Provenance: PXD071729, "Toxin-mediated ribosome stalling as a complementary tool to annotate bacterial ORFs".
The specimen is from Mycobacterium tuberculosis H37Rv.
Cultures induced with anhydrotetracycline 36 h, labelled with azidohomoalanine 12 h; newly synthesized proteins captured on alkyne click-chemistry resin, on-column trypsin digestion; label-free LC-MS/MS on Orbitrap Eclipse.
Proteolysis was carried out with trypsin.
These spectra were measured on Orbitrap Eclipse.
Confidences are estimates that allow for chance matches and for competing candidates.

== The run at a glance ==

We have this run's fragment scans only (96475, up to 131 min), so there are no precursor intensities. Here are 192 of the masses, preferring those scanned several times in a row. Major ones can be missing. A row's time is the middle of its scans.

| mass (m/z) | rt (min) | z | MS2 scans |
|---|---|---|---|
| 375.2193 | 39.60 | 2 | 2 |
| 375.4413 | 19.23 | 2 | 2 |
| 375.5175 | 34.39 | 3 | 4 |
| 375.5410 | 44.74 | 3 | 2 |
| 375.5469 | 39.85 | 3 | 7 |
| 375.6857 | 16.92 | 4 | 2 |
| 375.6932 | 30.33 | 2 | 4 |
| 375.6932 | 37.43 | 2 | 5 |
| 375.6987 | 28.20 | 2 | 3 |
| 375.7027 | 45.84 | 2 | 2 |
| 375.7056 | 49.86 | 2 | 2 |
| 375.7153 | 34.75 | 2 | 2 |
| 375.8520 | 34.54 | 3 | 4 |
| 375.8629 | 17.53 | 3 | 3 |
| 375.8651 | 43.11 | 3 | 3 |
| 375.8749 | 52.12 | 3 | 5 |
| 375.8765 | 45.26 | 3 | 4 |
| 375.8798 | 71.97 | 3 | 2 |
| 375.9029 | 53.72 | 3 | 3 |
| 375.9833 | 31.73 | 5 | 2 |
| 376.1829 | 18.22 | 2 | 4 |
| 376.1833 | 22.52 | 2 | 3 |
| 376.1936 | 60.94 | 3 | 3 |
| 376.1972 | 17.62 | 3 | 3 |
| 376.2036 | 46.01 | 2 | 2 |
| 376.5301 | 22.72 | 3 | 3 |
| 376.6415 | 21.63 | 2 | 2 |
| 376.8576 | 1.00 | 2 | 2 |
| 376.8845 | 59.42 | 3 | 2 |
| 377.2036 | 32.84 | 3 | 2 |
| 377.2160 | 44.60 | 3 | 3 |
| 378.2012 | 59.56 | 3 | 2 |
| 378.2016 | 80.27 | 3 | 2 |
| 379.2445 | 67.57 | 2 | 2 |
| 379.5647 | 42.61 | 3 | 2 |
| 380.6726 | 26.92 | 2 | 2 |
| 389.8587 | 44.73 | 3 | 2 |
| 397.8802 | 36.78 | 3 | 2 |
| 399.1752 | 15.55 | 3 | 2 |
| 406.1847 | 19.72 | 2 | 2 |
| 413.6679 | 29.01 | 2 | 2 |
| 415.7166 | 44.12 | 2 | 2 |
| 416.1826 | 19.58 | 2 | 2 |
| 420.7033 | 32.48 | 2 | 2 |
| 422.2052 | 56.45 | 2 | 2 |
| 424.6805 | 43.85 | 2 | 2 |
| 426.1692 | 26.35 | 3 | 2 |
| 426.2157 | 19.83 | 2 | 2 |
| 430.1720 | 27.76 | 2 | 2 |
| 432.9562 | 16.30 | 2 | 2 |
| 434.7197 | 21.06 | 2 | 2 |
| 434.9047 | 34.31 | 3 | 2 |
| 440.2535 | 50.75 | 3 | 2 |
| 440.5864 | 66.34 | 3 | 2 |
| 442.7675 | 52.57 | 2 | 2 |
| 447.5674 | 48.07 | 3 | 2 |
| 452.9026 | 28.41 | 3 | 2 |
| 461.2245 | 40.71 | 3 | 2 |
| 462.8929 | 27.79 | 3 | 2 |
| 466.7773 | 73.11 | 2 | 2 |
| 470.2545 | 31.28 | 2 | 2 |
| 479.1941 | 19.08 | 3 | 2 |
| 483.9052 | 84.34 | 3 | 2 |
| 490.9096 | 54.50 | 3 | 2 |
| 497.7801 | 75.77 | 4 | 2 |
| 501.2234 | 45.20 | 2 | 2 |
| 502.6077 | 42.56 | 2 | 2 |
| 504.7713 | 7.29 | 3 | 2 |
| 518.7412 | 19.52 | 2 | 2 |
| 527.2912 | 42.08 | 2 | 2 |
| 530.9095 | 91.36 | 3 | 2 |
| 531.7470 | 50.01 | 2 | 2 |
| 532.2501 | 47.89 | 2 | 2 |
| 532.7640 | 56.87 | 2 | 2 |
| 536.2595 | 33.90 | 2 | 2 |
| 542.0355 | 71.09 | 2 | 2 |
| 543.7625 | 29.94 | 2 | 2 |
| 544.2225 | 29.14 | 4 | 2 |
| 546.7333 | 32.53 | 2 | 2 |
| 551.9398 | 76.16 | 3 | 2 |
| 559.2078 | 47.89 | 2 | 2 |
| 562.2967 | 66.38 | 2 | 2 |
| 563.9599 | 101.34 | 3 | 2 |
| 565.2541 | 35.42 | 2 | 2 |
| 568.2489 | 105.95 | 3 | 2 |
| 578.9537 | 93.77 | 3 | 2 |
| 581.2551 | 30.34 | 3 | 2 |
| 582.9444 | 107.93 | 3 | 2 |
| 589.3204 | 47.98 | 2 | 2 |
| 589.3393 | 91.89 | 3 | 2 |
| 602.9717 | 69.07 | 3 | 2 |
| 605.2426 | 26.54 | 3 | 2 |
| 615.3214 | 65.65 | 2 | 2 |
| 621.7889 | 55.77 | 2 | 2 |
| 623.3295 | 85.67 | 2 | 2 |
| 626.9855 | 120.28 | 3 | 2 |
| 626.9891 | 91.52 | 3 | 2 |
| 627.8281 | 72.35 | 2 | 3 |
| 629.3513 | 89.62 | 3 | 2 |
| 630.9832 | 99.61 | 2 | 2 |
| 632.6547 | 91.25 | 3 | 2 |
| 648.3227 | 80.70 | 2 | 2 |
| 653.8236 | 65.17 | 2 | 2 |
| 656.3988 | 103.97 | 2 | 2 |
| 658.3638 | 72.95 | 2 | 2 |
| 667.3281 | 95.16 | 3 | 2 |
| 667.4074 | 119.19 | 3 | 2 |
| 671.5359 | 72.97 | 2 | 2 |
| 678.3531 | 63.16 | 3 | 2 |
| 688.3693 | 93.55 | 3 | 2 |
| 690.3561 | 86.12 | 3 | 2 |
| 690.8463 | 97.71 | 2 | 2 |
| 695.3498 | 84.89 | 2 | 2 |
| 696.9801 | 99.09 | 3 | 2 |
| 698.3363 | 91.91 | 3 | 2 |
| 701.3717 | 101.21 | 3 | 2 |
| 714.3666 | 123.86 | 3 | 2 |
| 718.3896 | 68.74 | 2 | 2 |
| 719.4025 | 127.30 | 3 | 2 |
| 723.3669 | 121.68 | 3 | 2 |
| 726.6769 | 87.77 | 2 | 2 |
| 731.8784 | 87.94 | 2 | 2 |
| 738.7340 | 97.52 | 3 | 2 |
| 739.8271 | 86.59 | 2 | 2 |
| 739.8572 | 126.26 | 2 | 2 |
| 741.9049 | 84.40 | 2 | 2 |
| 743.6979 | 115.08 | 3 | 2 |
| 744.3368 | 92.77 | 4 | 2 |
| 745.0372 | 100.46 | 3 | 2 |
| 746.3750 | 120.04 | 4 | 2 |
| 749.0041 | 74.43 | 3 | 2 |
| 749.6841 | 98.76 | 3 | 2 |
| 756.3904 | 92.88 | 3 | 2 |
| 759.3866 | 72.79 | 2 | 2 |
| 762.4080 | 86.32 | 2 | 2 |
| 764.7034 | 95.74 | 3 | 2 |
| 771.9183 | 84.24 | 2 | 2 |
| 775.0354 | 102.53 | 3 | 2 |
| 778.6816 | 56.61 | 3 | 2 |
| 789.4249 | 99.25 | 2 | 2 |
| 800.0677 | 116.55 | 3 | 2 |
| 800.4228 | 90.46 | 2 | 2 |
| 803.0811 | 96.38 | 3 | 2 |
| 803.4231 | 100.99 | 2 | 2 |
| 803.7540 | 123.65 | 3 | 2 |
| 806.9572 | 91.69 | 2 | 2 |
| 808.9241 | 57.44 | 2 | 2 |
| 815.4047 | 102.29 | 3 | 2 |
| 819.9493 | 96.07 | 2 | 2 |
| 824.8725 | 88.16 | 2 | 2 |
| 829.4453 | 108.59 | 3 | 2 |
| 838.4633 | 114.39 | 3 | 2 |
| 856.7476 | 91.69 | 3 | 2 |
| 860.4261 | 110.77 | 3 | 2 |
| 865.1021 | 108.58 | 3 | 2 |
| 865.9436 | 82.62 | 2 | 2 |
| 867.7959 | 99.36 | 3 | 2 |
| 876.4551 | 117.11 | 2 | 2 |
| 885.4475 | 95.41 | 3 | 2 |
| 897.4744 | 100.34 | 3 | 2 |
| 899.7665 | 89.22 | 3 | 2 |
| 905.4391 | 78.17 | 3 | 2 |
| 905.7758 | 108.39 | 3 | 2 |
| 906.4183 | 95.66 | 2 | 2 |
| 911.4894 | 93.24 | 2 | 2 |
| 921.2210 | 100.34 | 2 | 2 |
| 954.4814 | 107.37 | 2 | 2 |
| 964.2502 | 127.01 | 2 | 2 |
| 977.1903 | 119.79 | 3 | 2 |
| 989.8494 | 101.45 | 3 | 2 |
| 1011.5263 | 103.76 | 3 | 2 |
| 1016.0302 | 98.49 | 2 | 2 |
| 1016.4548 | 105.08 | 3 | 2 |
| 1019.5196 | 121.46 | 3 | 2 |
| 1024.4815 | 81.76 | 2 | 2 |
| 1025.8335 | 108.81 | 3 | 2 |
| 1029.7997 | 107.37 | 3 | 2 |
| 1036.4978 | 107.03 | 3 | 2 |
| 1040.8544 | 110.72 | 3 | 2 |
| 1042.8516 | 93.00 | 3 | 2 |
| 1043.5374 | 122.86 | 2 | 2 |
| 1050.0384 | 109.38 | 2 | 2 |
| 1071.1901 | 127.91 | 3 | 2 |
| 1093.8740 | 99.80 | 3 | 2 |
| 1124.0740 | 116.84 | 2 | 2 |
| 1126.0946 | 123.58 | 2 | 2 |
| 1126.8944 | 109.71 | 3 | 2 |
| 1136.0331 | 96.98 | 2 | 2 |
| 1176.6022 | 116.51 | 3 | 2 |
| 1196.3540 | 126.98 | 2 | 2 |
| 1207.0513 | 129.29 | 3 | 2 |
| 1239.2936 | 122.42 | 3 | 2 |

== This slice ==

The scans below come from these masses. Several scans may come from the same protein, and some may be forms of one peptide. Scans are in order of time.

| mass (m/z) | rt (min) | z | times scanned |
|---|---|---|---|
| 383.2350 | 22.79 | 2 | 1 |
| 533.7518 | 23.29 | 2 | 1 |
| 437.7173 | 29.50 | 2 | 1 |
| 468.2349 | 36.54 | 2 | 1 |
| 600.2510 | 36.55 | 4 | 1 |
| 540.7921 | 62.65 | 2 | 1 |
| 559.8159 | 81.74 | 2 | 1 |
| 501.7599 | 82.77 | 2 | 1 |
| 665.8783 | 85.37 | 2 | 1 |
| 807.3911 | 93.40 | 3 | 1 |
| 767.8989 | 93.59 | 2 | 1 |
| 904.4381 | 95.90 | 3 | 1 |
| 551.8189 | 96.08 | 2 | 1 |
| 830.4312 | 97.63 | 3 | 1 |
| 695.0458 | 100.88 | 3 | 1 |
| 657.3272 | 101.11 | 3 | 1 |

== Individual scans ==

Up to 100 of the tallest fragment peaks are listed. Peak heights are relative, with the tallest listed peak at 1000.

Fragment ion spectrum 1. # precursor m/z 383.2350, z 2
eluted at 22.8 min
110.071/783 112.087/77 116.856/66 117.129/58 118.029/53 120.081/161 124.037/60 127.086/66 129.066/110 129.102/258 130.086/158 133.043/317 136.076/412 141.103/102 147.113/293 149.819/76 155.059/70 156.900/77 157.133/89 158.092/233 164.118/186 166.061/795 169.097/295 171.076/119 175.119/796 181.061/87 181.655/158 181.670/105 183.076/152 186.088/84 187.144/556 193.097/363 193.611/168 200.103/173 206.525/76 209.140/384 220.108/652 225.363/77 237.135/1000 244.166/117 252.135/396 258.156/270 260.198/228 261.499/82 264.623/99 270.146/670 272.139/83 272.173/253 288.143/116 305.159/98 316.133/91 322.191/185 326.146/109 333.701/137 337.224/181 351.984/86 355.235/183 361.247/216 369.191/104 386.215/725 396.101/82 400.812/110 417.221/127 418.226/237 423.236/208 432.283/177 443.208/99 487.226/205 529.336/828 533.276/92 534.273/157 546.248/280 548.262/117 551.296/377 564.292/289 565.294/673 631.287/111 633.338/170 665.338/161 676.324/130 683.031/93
Proposed peptides:
  VHPATLK [near certain]
Fragment annotation: 237.135 = b2, 529.336 = y5, 110.071 = Imm-H, 270.146 = internal PAT, 252.135 = internal PAT-H2O, 209.140 = a2, 147.113 = y1, 129.102 = y1-H2O, 260.198 = y2, 361.247 = y3, 432.283 = y4, 130.086 = y1-NH3, 333.701 = y6++

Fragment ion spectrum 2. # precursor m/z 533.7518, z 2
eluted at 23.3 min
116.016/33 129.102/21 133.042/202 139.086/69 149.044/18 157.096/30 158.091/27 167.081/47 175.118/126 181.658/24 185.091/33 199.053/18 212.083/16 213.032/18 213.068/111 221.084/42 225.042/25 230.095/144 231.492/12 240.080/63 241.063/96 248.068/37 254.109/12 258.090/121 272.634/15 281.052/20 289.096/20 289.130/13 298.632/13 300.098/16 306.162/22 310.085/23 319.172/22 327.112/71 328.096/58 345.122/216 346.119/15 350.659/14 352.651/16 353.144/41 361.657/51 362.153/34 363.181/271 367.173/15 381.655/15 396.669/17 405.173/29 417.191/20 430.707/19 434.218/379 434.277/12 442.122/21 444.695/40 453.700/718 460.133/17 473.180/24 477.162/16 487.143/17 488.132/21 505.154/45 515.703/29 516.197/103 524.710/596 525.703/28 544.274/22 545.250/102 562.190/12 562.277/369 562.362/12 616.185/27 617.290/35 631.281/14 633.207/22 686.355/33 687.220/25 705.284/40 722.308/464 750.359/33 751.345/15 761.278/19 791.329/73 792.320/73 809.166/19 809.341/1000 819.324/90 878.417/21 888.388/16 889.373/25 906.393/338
Proposed peptides: not identified
Seems to contain ions of: C(+57.02)PSC(+57.02)QAGMR, charge 2, m/z 533.72; its peaks: 175.118 = y1, 258.090 = b2, 306.162 = y2, 345.122 = b3, 363.181 = y3, 434.218 = y4, 505.154 = b4, 562.277 = y5, 722.308 = y6, 809.341 = y7, 906.393 = y8

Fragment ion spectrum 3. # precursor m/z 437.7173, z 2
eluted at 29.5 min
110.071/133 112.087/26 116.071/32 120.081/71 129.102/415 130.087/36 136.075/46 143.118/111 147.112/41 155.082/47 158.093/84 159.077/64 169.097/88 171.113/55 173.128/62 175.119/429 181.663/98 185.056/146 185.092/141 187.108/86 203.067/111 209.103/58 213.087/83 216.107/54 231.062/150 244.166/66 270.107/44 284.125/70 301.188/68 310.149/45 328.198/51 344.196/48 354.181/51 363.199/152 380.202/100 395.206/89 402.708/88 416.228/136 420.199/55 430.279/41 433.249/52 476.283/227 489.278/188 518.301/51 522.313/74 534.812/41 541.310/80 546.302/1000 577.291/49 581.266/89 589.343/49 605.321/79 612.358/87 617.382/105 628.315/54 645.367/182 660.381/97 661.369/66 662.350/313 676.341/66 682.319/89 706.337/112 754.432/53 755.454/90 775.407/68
Proposed peptides:
  DPGELSTR [near certain]
Fragment annotation: 175.119 = y1, 662.350 = y6, 476.283 = y4, 363.199 = y3, 185.092 = a2, 380.202 = y7++, 581.266 = b6-H2O, 158.093 = y1-NH3, 213.087 = b2, 605.321 = y5, 284.125 = internal PGE, 270.107 = b3, 112.087 = Imm-R-NH3

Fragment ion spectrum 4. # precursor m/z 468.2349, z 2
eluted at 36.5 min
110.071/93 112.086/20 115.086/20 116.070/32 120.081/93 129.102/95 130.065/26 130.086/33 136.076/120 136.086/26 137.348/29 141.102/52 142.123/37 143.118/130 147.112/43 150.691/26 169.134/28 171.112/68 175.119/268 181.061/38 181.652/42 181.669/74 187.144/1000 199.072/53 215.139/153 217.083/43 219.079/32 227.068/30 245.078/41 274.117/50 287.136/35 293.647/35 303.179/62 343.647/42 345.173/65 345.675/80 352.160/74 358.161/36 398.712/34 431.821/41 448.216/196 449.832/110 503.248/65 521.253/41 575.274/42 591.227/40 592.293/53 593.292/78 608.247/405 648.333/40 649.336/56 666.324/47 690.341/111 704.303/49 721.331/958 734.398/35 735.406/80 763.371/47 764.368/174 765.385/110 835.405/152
Proposed peptides:
  TILC(+57.02)GSER [near certain]
Fragment annotation: 187.144 = a2, 721.331 = y6, 608.247 = y5, 175.119 = y1, 448.216 = y4, 215.139 = b2, 352.160 = y6-H2O++, 199.072 = internal SE-H2O, 704.303 = y6-NH3, 217.083 = internal SE, 287.136 = y2-NH3, 112.086 = Imm-R-NH3

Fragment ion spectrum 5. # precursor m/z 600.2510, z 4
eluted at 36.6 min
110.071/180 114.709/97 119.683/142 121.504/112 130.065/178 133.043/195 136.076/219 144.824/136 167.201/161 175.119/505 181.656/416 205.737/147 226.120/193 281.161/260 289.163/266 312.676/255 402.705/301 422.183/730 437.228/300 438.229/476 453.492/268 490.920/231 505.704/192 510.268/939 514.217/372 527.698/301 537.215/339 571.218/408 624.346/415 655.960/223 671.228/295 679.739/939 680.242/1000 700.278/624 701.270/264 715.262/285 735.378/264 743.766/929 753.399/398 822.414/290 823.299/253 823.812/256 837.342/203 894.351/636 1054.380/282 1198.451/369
Proposed peptides:
  ELREPQSAGAC(+57.02)GSC(+57.02)GHYDSC(+57.02)R at M+1 [near certain]
Fragment annotation: 680.242 = y11++ isotope, 510.268 = b4-H2O, 679.739 = y11++, 743.766 = y13++, 422.183 = y3, 894.351 = y7, 700.278 = y5, 175.119 = y1, 571.218 = y9++, 753.399 = b6, 1198.451 = y10, 537.215 = y4, 527.698 = y8++, 671.228 = y11-NH3++, 822.414 = b7-H2O, 715.262 = y12++, 1054.380 = y8, 453.492 = y11+++, 735.378 = b6-H2O, 136.076 = Imm-Y, 837.342 = y6, 133.043 = Imm-C(cam), 226.120 = internal PQ, 110.071 = Imm-H

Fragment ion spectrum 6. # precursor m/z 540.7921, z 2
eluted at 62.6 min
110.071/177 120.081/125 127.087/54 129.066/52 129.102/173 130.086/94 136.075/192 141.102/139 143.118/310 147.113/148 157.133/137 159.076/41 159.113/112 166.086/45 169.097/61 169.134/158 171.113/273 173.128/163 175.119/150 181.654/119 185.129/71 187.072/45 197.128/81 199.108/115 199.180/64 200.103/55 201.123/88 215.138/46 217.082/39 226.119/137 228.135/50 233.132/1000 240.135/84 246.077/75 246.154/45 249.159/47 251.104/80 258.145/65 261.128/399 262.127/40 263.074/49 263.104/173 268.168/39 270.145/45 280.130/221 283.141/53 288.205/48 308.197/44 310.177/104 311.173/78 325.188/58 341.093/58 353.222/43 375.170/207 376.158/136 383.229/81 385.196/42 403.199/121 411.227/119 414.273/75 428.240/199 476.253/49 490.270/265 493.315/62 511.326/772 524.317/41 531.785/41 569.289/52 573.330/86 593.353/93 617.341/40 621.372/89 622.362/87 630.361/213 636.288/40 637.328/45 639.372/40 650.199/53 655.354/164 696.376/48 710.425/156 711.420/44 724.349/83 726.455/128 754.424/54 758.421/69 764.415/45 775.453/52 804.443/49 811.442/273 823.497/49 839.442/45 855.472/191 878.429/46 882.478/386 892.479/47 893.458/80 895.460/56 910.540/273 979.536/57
Proposed peptides:
  TPAGVMITYK [near certain]
Fragment annotation: 882.478 = y8, 811.442 = y7, 171.113 = a2, 490.270 = y9++, 136.075 = Imm-Y, 129.102 = y1-H2O, 655.354 = y5, 147.113 = y1, 226.119 = internal PAG, 411.227 = y3, 199.108 = b2, 310.177 = y2, 130.086 = y1-NH3, 325.188 = internal PAGV, 979.536 = y9, 754.424 = y6, 228.135 = internal AGV, 637.328 = y5-H2O, 270.145 = b3, 524.317 = y4, 531.785 = p-H2O++
Further peaks fit a co-eluting peptide: AVSLAQPPLGK, charge 2, m/z 540.82; its peaks: 258.145 = b3, 414.273 = y4, 511.326 = y5, 710.425 = y7, 910.540 = y9

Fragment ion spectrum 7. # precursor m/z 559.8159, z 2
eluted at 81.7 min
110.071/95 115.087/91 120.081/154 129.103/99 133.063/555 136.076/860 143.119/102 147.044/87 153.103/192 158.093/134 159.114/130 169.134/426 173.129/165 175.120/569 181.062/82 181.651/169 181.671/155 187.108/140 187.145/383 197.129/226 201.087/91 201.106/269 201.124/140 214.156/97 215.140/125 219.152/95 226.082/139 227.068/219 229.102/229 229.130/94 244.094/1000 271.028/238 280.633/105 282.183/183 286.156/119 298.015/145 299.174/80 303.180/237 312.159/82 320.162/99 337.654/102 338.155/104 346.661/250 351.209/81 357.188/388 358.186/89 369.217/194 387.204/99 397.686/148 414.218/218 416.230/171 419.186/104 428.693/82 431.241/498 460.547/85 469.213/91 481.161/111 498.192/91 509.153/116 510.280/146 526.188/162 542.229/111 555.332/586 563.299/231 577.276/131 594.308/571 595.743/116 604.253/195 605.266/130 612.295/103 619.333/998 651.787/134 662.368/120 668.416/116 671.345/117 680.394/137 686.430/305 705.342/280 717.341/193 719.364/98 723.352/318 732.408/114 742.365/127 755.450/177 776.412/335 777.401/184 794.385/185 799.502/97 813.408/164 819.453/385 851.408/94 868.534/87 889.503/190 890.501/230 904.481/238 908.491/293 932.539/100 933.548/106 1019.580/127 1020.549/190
Proposed peptides:
  VSLSIPSM(+15.99)LR [near certain]
Fragment annotation: 619.333 = y5, 175.120 = y1, 819.453 = y7, 369.217 = b4-H2O, 282.183 = b3-H2O, 813.408 = b8-H2O, 510.280 = y9++, 187.108 = b2, 158.093 = y1-NH3, 159.114 = a2, 668.416 = y6-CH4SO, 732.408 = y6, 933.548 = y8 isotope, 932.539 = y8, 868.534 = y8-CH4SO

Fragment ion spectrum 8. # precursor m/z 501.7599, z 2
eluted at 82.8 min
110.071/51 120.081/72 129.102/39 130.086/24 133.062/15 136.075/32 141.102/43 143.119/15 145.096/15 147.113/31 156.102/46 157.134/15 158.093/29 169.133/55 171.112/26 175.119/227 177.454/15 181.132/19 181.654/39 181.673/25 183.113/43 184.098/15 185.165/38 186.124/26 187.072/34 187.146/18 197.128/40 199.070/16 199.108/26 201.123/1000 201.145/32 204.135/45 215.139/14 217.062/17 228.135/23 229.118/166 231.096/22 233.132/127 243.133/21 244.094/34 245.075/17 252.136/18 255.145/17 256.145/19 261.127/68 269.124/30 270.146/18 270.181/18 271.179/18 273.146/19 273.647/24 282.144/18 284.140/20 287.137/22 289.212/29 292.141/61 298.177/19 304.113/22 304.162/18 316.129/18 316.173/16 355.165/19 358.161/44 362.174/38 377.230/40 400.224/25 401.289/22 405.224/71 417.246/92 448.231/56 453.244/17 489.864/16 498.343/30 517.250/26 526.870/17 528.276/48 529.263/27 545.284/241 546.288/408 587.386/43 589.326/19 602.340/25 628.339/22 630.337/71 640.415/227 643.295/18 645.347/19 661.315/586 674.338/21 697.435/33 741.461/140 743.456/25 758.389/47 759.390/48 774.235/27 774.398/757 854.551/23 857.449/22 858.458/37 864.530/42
Proposed peptides:
  DIIDELER [near certain]
Fragment annotation: 201.123 = a2, 774.398 = y6, 661.315 = y5, 546.288 = y4, 175.119 = y1, 229.118 = b2, 417.246 = y3, 528.276 = y4-H2O, 358.161 = internal IDE, 158.093 = y1-NH3, 529.263 = y4-NH3, 273.647 = y4++, 287.137 = y2-NH3, 243.133 = internal EL, 304.162 = y2, 245.075 = internal DE, 215.139 = internal EL-CO

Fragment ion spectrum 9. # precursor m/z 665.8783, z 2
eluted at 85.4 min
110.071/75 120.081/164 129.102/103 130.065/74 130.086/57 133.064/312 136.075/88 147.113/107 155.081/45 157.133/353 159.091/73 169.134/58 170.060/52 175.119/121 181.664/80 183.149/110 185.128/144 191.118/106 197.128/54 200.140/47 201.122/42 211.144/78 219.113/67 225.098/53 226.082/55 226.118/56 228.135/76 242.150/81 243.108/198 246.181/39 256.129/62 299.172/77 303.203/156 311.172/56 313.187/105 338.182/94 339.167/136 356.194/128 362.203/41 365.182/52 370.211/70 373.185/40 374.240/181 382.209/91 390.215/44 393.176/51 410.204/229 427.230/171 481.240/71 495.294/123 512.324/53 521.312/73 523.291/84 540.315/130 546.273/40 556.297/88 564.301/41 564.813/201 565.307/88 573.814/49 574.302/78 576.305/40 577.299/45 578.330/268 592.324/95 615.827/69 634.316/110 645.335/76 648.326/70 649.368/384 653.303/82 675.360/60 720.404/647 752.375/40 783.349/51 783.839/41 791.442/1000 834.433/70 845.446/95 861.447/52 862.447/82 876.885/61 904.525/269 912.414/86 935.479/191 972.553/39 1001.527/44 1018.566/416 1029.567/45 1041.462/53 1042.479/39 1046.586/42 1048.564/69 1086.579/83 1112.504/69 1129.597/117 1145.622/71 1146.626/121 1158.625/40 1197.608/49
Proposed peptides:
  ALQNLAAAGFAGVK [near certain]
Fragment annotation: 791.442 = y9, 720.404 = y8, 1018.566 = y11, 649.368 = y7, 157.133 = a2, 904.525 = y10, 578.330 = y6, 410.204 = b4-NH3, 243.108 = internal QN, 374.240 = y4, 427.230 = b4, 120.081 = Imm-F, 303.203 = y3, 185.128 = b2, 540.315 = b5, 356.194 = internal LQN, 1146.626 = y12, 1129.597 = y12-NH3, 147.113 = y1, 191.118 = internal FA-CO, 313.187 = b3, 129.102 = y1-H2O, 565.307 = y12-NH3++, 523.291 = b5-NH3, 242.150 = internal LQ, 299.172 = internal NLA, 228.135 = internal NL, 521.312 = y5, 370.211 = internal NLAA, 219.113 = internal FA, 130.086 = y1-NH3, 573.814 = y12++, 200.140 = internal NL-CO, 246.181 = y2
Further peaks fit a co-eluting peptide: ALPLTSLTSAAER, charge 2, m/z 665.37; its peaks: 175.119 = y1, 634.316 = y6, 834.433 = y8, 935.479 = y9, 1048.564 = y10, 1145.622 = y11

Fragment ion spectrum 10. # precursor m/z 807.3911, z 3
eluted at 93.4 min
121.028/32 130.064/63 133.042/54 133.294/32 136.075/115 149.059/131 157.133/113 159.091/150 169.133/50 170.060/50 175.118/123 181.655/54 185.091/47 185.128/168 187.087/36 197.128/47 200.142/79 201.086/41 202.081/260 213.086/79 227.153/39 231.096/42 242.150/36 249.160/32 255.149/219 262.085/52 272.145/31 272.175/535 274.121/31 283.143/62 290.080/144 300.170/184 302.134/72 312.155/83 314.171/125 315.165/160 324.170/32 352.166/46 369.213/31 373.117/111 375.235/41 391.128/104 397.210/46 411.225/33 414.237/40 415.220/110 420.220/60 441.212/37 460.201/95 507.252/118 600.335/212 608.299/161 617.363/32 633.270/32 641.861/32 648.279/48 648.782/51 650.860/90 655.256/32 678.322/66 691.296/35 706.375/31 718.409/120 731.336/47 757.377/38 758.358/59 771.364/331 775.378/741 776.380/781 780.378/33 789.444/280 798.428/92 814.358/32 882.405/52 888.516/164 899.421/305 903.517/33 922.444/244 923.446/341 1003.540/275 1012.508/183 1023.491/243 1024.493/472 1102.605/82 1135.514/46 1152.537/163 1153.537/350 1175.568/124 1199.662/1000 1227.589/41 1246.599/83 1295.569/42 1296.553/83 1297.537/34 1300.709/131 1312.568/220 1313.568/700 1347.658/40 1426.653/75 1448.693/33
Proposed peptides:
  SNIVDDSLQTTAYLQYTSGSTR [near certain]
Fragment annotation: 771.364 = y7, 899.421 = y8, 202.081 = b2, 1012.508 = y9, 608.299 = y6, 315.165 = b3, 1175.568 = y10, 175.118 = y1, 507.252 = y5, 136.075 = Imm-Y, 1246.599 = y11, 420.220 = y4, 882.405 = y8-NH3, 397.210 = b4-NH3, 1227.589 = b12-H2O, 1347.658 = y12, 414.237 = b4, 441.212 = y8-H2O++, 1448.693 = y13, 780.378 = y14-NH3++
Further peaks fit a co-eluting peptide: LAETPVDVATLESIR, charge 2, m/z 807.44; its peaks: 185.128 = b2, 314.171 = b3, 375.235 = y3, 415.220 = b4, 617.363 = y5, 718.409 = y6, 789.444 = y7, 888.516 = y8, 1003.540 = y9, 1102.605 = y10, 1199.662 = y11, 1300.709 = y12

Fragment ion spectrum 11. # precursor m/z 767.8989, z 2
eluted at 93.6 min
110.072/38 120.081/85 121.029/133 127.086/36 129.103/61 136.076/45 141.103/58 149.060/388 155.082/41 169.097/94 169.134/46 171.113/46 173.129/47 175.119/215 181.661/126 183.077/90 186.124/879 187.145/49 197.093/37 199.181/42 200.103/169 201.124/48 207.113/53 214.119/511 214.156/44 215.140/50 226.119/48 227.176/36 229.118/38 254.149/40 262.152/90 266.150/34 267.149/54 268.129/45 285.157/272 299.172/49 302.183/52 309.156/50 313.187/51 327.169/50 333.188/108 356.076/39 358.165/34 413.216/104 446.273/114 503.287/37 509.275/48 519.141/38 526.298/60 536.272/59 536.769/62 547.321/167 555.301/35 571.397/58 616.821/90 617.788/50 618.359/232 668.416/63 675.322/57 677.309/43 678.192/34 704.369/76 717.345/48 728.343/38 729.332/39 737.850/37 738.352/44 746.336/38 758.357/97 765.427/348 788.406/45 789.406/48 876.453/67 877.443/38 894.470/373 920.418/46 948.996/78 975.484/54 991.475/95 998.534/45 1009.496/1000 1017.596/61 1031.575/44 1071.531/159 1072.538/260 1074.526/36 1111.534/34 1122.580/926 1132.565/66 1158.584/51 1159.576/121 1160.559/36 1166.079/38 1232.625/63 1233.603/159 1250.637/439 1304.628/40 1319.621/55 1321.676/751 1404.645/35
Proposed peptides:
  NVAQLDEFATLASR [near certain]
Fragment annotation: 1009.496 = y9, 1122.580 = y10, 186.124 = a2, 1321.676 = y12, 214.119 = b2, 1250.637 = y11, 894.470 = y8, 765.427 = y7, 285.157 = b3, 618.359 = y6, 175.119 = y1, 200.103 = internal AQ, 547.321 = y5, 1233.603 = y11-NH3, 446.273 = y4, 333.188 = y3, 413.216 = b4, 262.152 = y2, 616.821 = y11-H2O++, 120.081 = Imm-F, 876.453 = y8-H2O, 1232.625 = y11-H2O, 526.298 = b5, 267.149 = b3-H2O, 313.187 = internal AQL, 215.140 = internal TL, 187.145 = internal TL-CO, 299.172 = internal VAQ, 201.124 = internal LD-CO, 509.275 = b5-NH3, 171.113 = internal VA, 268.129 = b3-NH3, 877.443 = y8-NH3, 229.118 = internal LD, 197.093 = b2-NH3, 358.165 = internal LDE

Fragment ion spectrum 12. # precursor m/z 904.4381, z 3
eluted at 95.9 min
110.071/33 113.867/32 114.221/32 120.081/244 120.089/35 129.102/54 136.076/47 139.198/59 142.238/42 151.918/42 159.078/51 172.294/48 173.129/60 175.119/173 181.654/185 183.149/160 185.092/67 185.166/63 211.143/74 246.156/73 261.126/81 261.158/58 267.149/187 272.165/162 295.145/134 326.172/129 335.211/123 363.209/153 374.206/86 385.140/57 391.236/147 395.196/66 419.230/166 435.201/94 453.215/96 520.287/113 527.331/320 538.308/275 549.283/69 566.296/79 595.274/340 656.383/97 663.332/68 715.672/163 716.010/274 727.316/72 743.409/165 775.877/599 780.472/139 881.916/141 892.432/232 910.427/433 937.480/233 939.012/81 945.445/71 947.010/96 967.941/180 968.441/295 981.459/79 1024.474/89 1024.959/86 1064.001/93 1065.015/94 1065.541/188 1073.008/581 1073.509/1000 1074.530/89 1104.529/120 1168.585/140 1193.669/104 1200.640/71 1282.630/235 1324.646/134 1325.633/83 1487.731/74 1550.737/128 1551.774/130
Proposed peptides:
  FFTGLPLDGPDPEC(+57.02)VQGHSEPALAR at M+1 [near certain]
Fragment annotation: 1073.509 = y20++ isotope, 775.877 = y14++, 1073.008 = y20++, 910.427 = y17++, 595.274 = internal PLDGPD, 527.331 = y5, 968.441 = y18++ isotope, 538.308 = a5, 120.081 = Imm-F, 937.480 = y9, 1065.541 = y10, 267.149 = a2, 967.941 = y18++, 175.119 = y1, 419.230 = internal FTGL, 743.409 = y7, 881.916 = y16++, 1324.646 = y12, 295.145 = b2, 326.172 = internal PLD, 1550.737 = y14, 656.383 = y6, 453.215 = b4, 435.201 = b4-H2O, 1064.001 = y20-H2O++, 1024.474 = y19++, 566.296 = b5, 246.156 = y2, 110.071 = Imm-H

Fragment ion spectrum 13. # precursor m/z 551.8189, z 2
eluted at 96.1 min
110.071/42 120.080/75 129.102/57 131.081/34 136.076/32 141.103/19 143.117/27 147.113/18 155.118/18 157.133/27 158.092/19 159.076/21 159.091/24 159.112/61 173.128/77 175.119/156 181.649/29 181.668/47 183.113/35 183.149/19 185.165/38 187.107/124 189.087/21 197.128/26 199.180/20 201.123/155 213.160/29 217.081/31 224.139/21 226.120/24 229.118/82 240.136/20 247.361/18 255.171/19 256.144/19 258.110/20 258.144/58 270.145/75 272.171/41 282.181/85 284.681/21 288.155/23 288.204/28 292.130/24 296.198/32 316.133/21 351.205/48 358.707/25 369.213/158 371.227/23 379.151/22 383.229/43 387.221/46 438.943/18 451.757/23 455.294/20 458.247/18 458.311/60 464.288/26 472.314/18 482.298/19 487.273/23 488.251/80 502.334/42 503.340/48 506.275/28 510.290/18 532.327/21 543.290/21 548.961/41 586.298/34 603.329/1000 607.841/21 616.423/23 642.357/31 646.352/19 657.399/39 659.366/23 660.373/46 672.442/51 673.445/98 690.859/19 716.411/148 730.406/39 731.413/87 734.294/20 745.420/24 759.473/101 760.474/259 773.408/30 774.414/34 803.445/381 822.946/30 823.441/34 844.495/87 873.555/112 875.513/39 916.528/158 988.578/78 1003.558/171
Relative to scan 7, the neutral mass is about 15.99 Da lighter. Shared peaks include scan 7's b2 and y1. Moved by the same mass: that scan's y5 to 603.329, y6 to 716.411, y7 to 803.445, y8 to 916.528.
Proposed peptides:
  VSLSIPSMLR [near certain]
Fragment annotation: 603.329 = y5, 803.445 = y7, 1003.558 = y9, 369.213 = b4-H2O, 916.528 = y8, 175.119 = y1, 201.123 = internal SL, 716.411 = y6, 187.107 = b2, 282.181 = b3-H2O, 173.128 = internal SL-CO, 270.145 = internal SLS-H2O, 159.112 = a2, 387.221 = b4, 183.113 = internal SL-H2O, 586.298 = y5-NH3, 288.204 = y2, 506.275 = y4, 358.707 = y6++, 288.155 = internal SLS, 316.133 = internal PSM, 482.298 = b5-H2O, 158.092 = y1-NH3

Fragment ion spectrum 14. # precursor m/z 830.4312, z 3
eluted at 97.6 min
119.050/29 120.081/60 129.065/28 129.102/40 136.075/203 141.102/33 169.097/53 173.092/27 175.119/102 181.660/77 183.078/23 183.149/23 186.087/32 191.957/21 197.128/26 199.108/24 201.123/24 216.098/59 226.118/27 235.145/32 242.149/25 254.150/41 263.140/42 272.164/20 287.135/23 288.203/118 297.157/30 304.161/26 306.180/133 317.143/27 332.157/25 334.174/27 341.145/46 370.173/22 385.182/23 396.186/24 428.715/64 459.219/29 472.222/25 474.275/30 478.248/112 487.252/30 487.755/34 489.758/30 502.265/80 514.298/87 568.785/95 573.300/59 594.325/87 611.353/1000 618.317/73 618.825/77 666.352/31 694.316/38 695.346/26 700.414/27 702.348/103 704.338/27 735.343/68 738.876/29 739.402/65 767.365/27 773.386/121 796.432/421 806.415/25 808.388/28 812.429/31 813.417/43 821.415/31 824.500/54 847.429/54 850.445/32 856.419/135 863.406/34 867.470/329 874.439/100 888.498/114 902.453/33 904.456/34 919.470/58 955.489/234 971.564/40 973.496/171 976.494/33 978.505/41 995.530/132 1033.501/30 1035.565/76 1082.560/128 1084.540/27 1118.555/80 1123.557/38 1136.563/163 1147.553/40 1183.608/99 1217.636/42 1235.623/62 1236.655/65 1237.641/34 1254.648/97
Proposed peptides:
  PAYGLAEATVYVATSQAGQPPEIR [near certain]
Fragment annotation: 611.353 = y5, 796.432 = y7, 867.470 = y8, 955.489 = b10-H2O, 136.075 = Imm-Y, 973.496 = b10, 1136.563 = b11, 856.419 = b9-H2O, 306.180 = y5++, 995.530 = y9, 1082.560 = y10, 773.386 = b8, 288.203 = y2, 702.348 = b7, 175.119 = y1, 874.439 = b9, 1183.608 = y11, 1254.648 = y12, 594.325 = y5-NH3, 514.298 = y4, 502.265 = b5, 1118.555 = b11-H2O, 618.825 = y12-H2O++, 739.402 = y6, 1235.623 = b12, 573.300 = b6, 216.098 = internal SQ, 169.097 = b2, 1217.636 = b12-H2O, 263.140 = internal VY, 978.505 = y9-NH3, 141.102 = a2, 850.445 = y8-NH3, 186.087 = internal GQ, 235.145 = internal VY-CO, 489.758 = y9-NH3++, 474.275 = a5, 129.065 = internal AG, 226.118 = internal QP, 317.143 = internal TSQ, 334.174 = internal YGL, 173.092 = internal AT, 304.161 = a3, 332.157 = b3, 242.149 = internal GLA, 201.123 = internal TV, 385.182 = internal QAGQ, 287.135 = internal SQA

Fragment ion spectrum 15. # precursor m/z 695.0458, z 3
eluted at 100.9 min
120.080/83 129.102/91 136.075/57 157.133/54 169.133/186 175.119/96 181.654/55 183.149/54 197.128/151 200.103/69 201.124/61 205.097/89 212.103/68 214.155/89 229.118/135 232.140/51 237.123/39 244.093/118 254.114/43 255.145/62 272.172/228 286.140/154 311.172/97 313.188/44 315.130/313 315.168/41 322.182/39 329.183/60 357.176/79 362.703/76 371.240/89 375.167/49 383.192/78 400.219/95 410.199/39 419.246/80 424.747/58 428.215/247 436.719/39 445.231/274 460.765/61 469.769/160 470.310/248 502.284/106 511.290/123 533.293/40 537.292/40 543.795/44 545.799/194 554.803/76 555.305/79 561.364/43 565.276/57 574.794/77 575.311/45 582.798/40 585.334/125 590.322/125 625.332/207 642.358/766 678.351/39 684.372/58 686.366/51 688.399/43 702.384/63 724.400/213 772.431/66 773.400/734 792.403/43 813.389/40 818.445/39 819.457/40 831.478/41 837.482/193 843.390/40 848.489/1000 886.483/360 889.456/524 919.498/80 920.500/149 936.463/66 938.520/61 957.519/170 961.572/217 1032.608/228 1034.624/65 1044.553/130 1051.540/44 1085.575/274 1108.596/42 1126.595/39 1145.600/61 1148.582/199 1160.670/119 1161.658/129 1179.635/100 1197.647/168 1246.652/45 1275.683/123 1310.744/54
Proposed peptides:
  DAKPNVVLTTSAIMGDVVPR [near certain]
Fragment annotation: 642.358 = y6, 773.400 = y7, 886.483 = y8, 470.310 = y4, 272.172 = y2, 724.400 = b7, 625.332 = b6, 837.482 = b8, 957.519 = y9, 1197.647 = b12, 469.769 = b9++, 1044.553 = y10, 585.334 = y5, 590.322 = b12-H2O++, 511.290 = b10-H2O++, 1179.635 = b12-H2O, 311.172 = internal PNV, 175.119 = y1, 371.240 = y3, 419.246 = b8++, 555.305 = b11-H2O++ isotope, 362.703 = b7++, 554.803 = b11-H2O++, 255.145 = y2-NH3, 1145.600 = y11, 460.765 = b9-H2O++, 1310.744 = b13, 1246.652 = y12, 313.188 = internal NVV, 1108.596 = b11-H2O, 315.168 = b3

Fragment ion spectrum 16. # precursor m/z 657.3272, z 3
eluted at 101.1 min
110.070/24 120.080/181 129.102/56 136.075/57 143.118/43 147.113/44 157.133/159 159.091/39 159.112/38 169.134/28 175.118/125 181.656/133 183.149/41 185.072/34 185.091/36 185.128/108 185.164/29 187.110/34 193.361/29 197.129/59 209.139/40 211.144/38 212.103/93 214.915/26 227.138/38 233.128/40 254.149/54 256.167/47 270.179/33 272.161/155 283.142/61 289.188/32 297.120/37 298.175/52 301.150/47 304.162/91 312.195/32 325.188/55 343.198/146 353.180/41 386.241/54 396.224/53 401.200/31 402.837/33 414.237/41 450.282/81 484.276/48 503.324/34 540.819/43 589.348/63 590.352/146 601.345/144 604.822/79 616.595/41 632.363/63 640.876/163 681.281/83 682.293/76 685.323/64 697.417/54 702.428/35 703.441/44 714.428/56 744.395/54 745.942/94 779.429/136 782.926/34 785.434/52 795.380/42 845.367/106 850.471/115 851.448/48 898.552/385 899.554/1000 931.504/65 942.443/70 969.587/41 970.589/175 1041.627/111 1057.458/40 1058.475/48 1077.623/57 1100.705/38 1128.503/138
Proposed peptides:
  EGQAFSAAPNFAFELTAAK [very likely]
Fragment annotation: 120.080 = Imm-F, 272.161 = y3-NH3, 779.429 = y7, 850.471 = y8, 604.822 = y11++, 632.363 = y6, 129.102 = y1-H2O, 147.113 = y1, 297.120 = b3-H2O, 503.324 = y5, 187.110 = y4-NH3++, 289.188 = y3
Further peaks fit a co-eluting peptide: SALAAPVLPVFAR, charge 2, m/z 656.39; its peaks: 175.118 = y1, 343.198 = b4, 414.237 = b5, 589.348 = y5, 702.428 = y6, 898.552 = y8, 969.587 = y9

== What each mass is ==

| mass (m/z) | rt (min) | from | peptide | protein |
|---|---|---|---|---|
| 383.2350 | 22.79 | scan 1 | VHPATLK | fadD23 |
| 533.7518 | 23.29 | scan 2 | unlabelled | - |
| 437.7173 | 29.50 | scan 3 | DPGELSTR | mftC |
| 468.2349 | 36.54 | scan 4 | TILC(+57.02)GSER | fadD23 |
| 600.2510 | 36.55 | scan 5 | ELREPQSAGAC(+57.02)GSC(+57.02)GHYDSC(+57.02)R at M+1 | mftC |
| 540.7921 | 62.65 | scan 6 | TPAGVMITYK | fadD23 |
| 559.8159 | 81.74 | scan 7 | VSLSIPSM(+15.99)LR | fadD23 |
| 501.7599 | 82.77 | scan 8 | DIIDELER | mftC |
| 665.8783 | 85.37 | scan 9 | ALQNLAAAGFAGVK | mftC |
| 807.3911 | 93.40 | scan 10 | SNIVDDSLQTTAYLQYTSGSTR | fadD23 |
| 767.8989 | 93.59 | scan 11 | NVAQLDEFATLASR | mftC |
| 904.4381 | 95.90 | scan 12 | FFTGLPLDGPDPEC(+57.02)VQGHSEPALAR at M+1 | mftC |
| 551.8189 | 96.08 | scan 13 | VSLSIPSMLR | fadD23 |
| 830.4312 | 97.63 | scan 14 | PAYGLAEATVYVATSQAGQPPEIR | fadD23 |
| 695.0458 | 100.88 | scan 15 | DAKPNVVLTTSAIMGDVVPR | fadD23 |
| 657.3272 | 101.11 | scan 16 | EGQAFSAAPNFAFELTAAK | fadD23 |

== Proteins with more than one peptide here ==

- Scans 1, 4, 6, 7, 10, 13, 14, 15 and 16: 8 peptides of Long-chain-fatty-acid--AMP ligase FadD23 (fadD23, P9WQ47). These scans cover residues 2-11, 110-129, 155-186, 261-279, 295-309 and 327-350 of its 584 residues.
- Scans 3, 5, 8, 9, 11 and 12: 6 peptides of Mycofactocin maturase MftC (mftC, P9WJ79). These scans cover residues 45-52, 56-63, 148-161, 170-183, 300-320 and 328-352 of its 391 residues.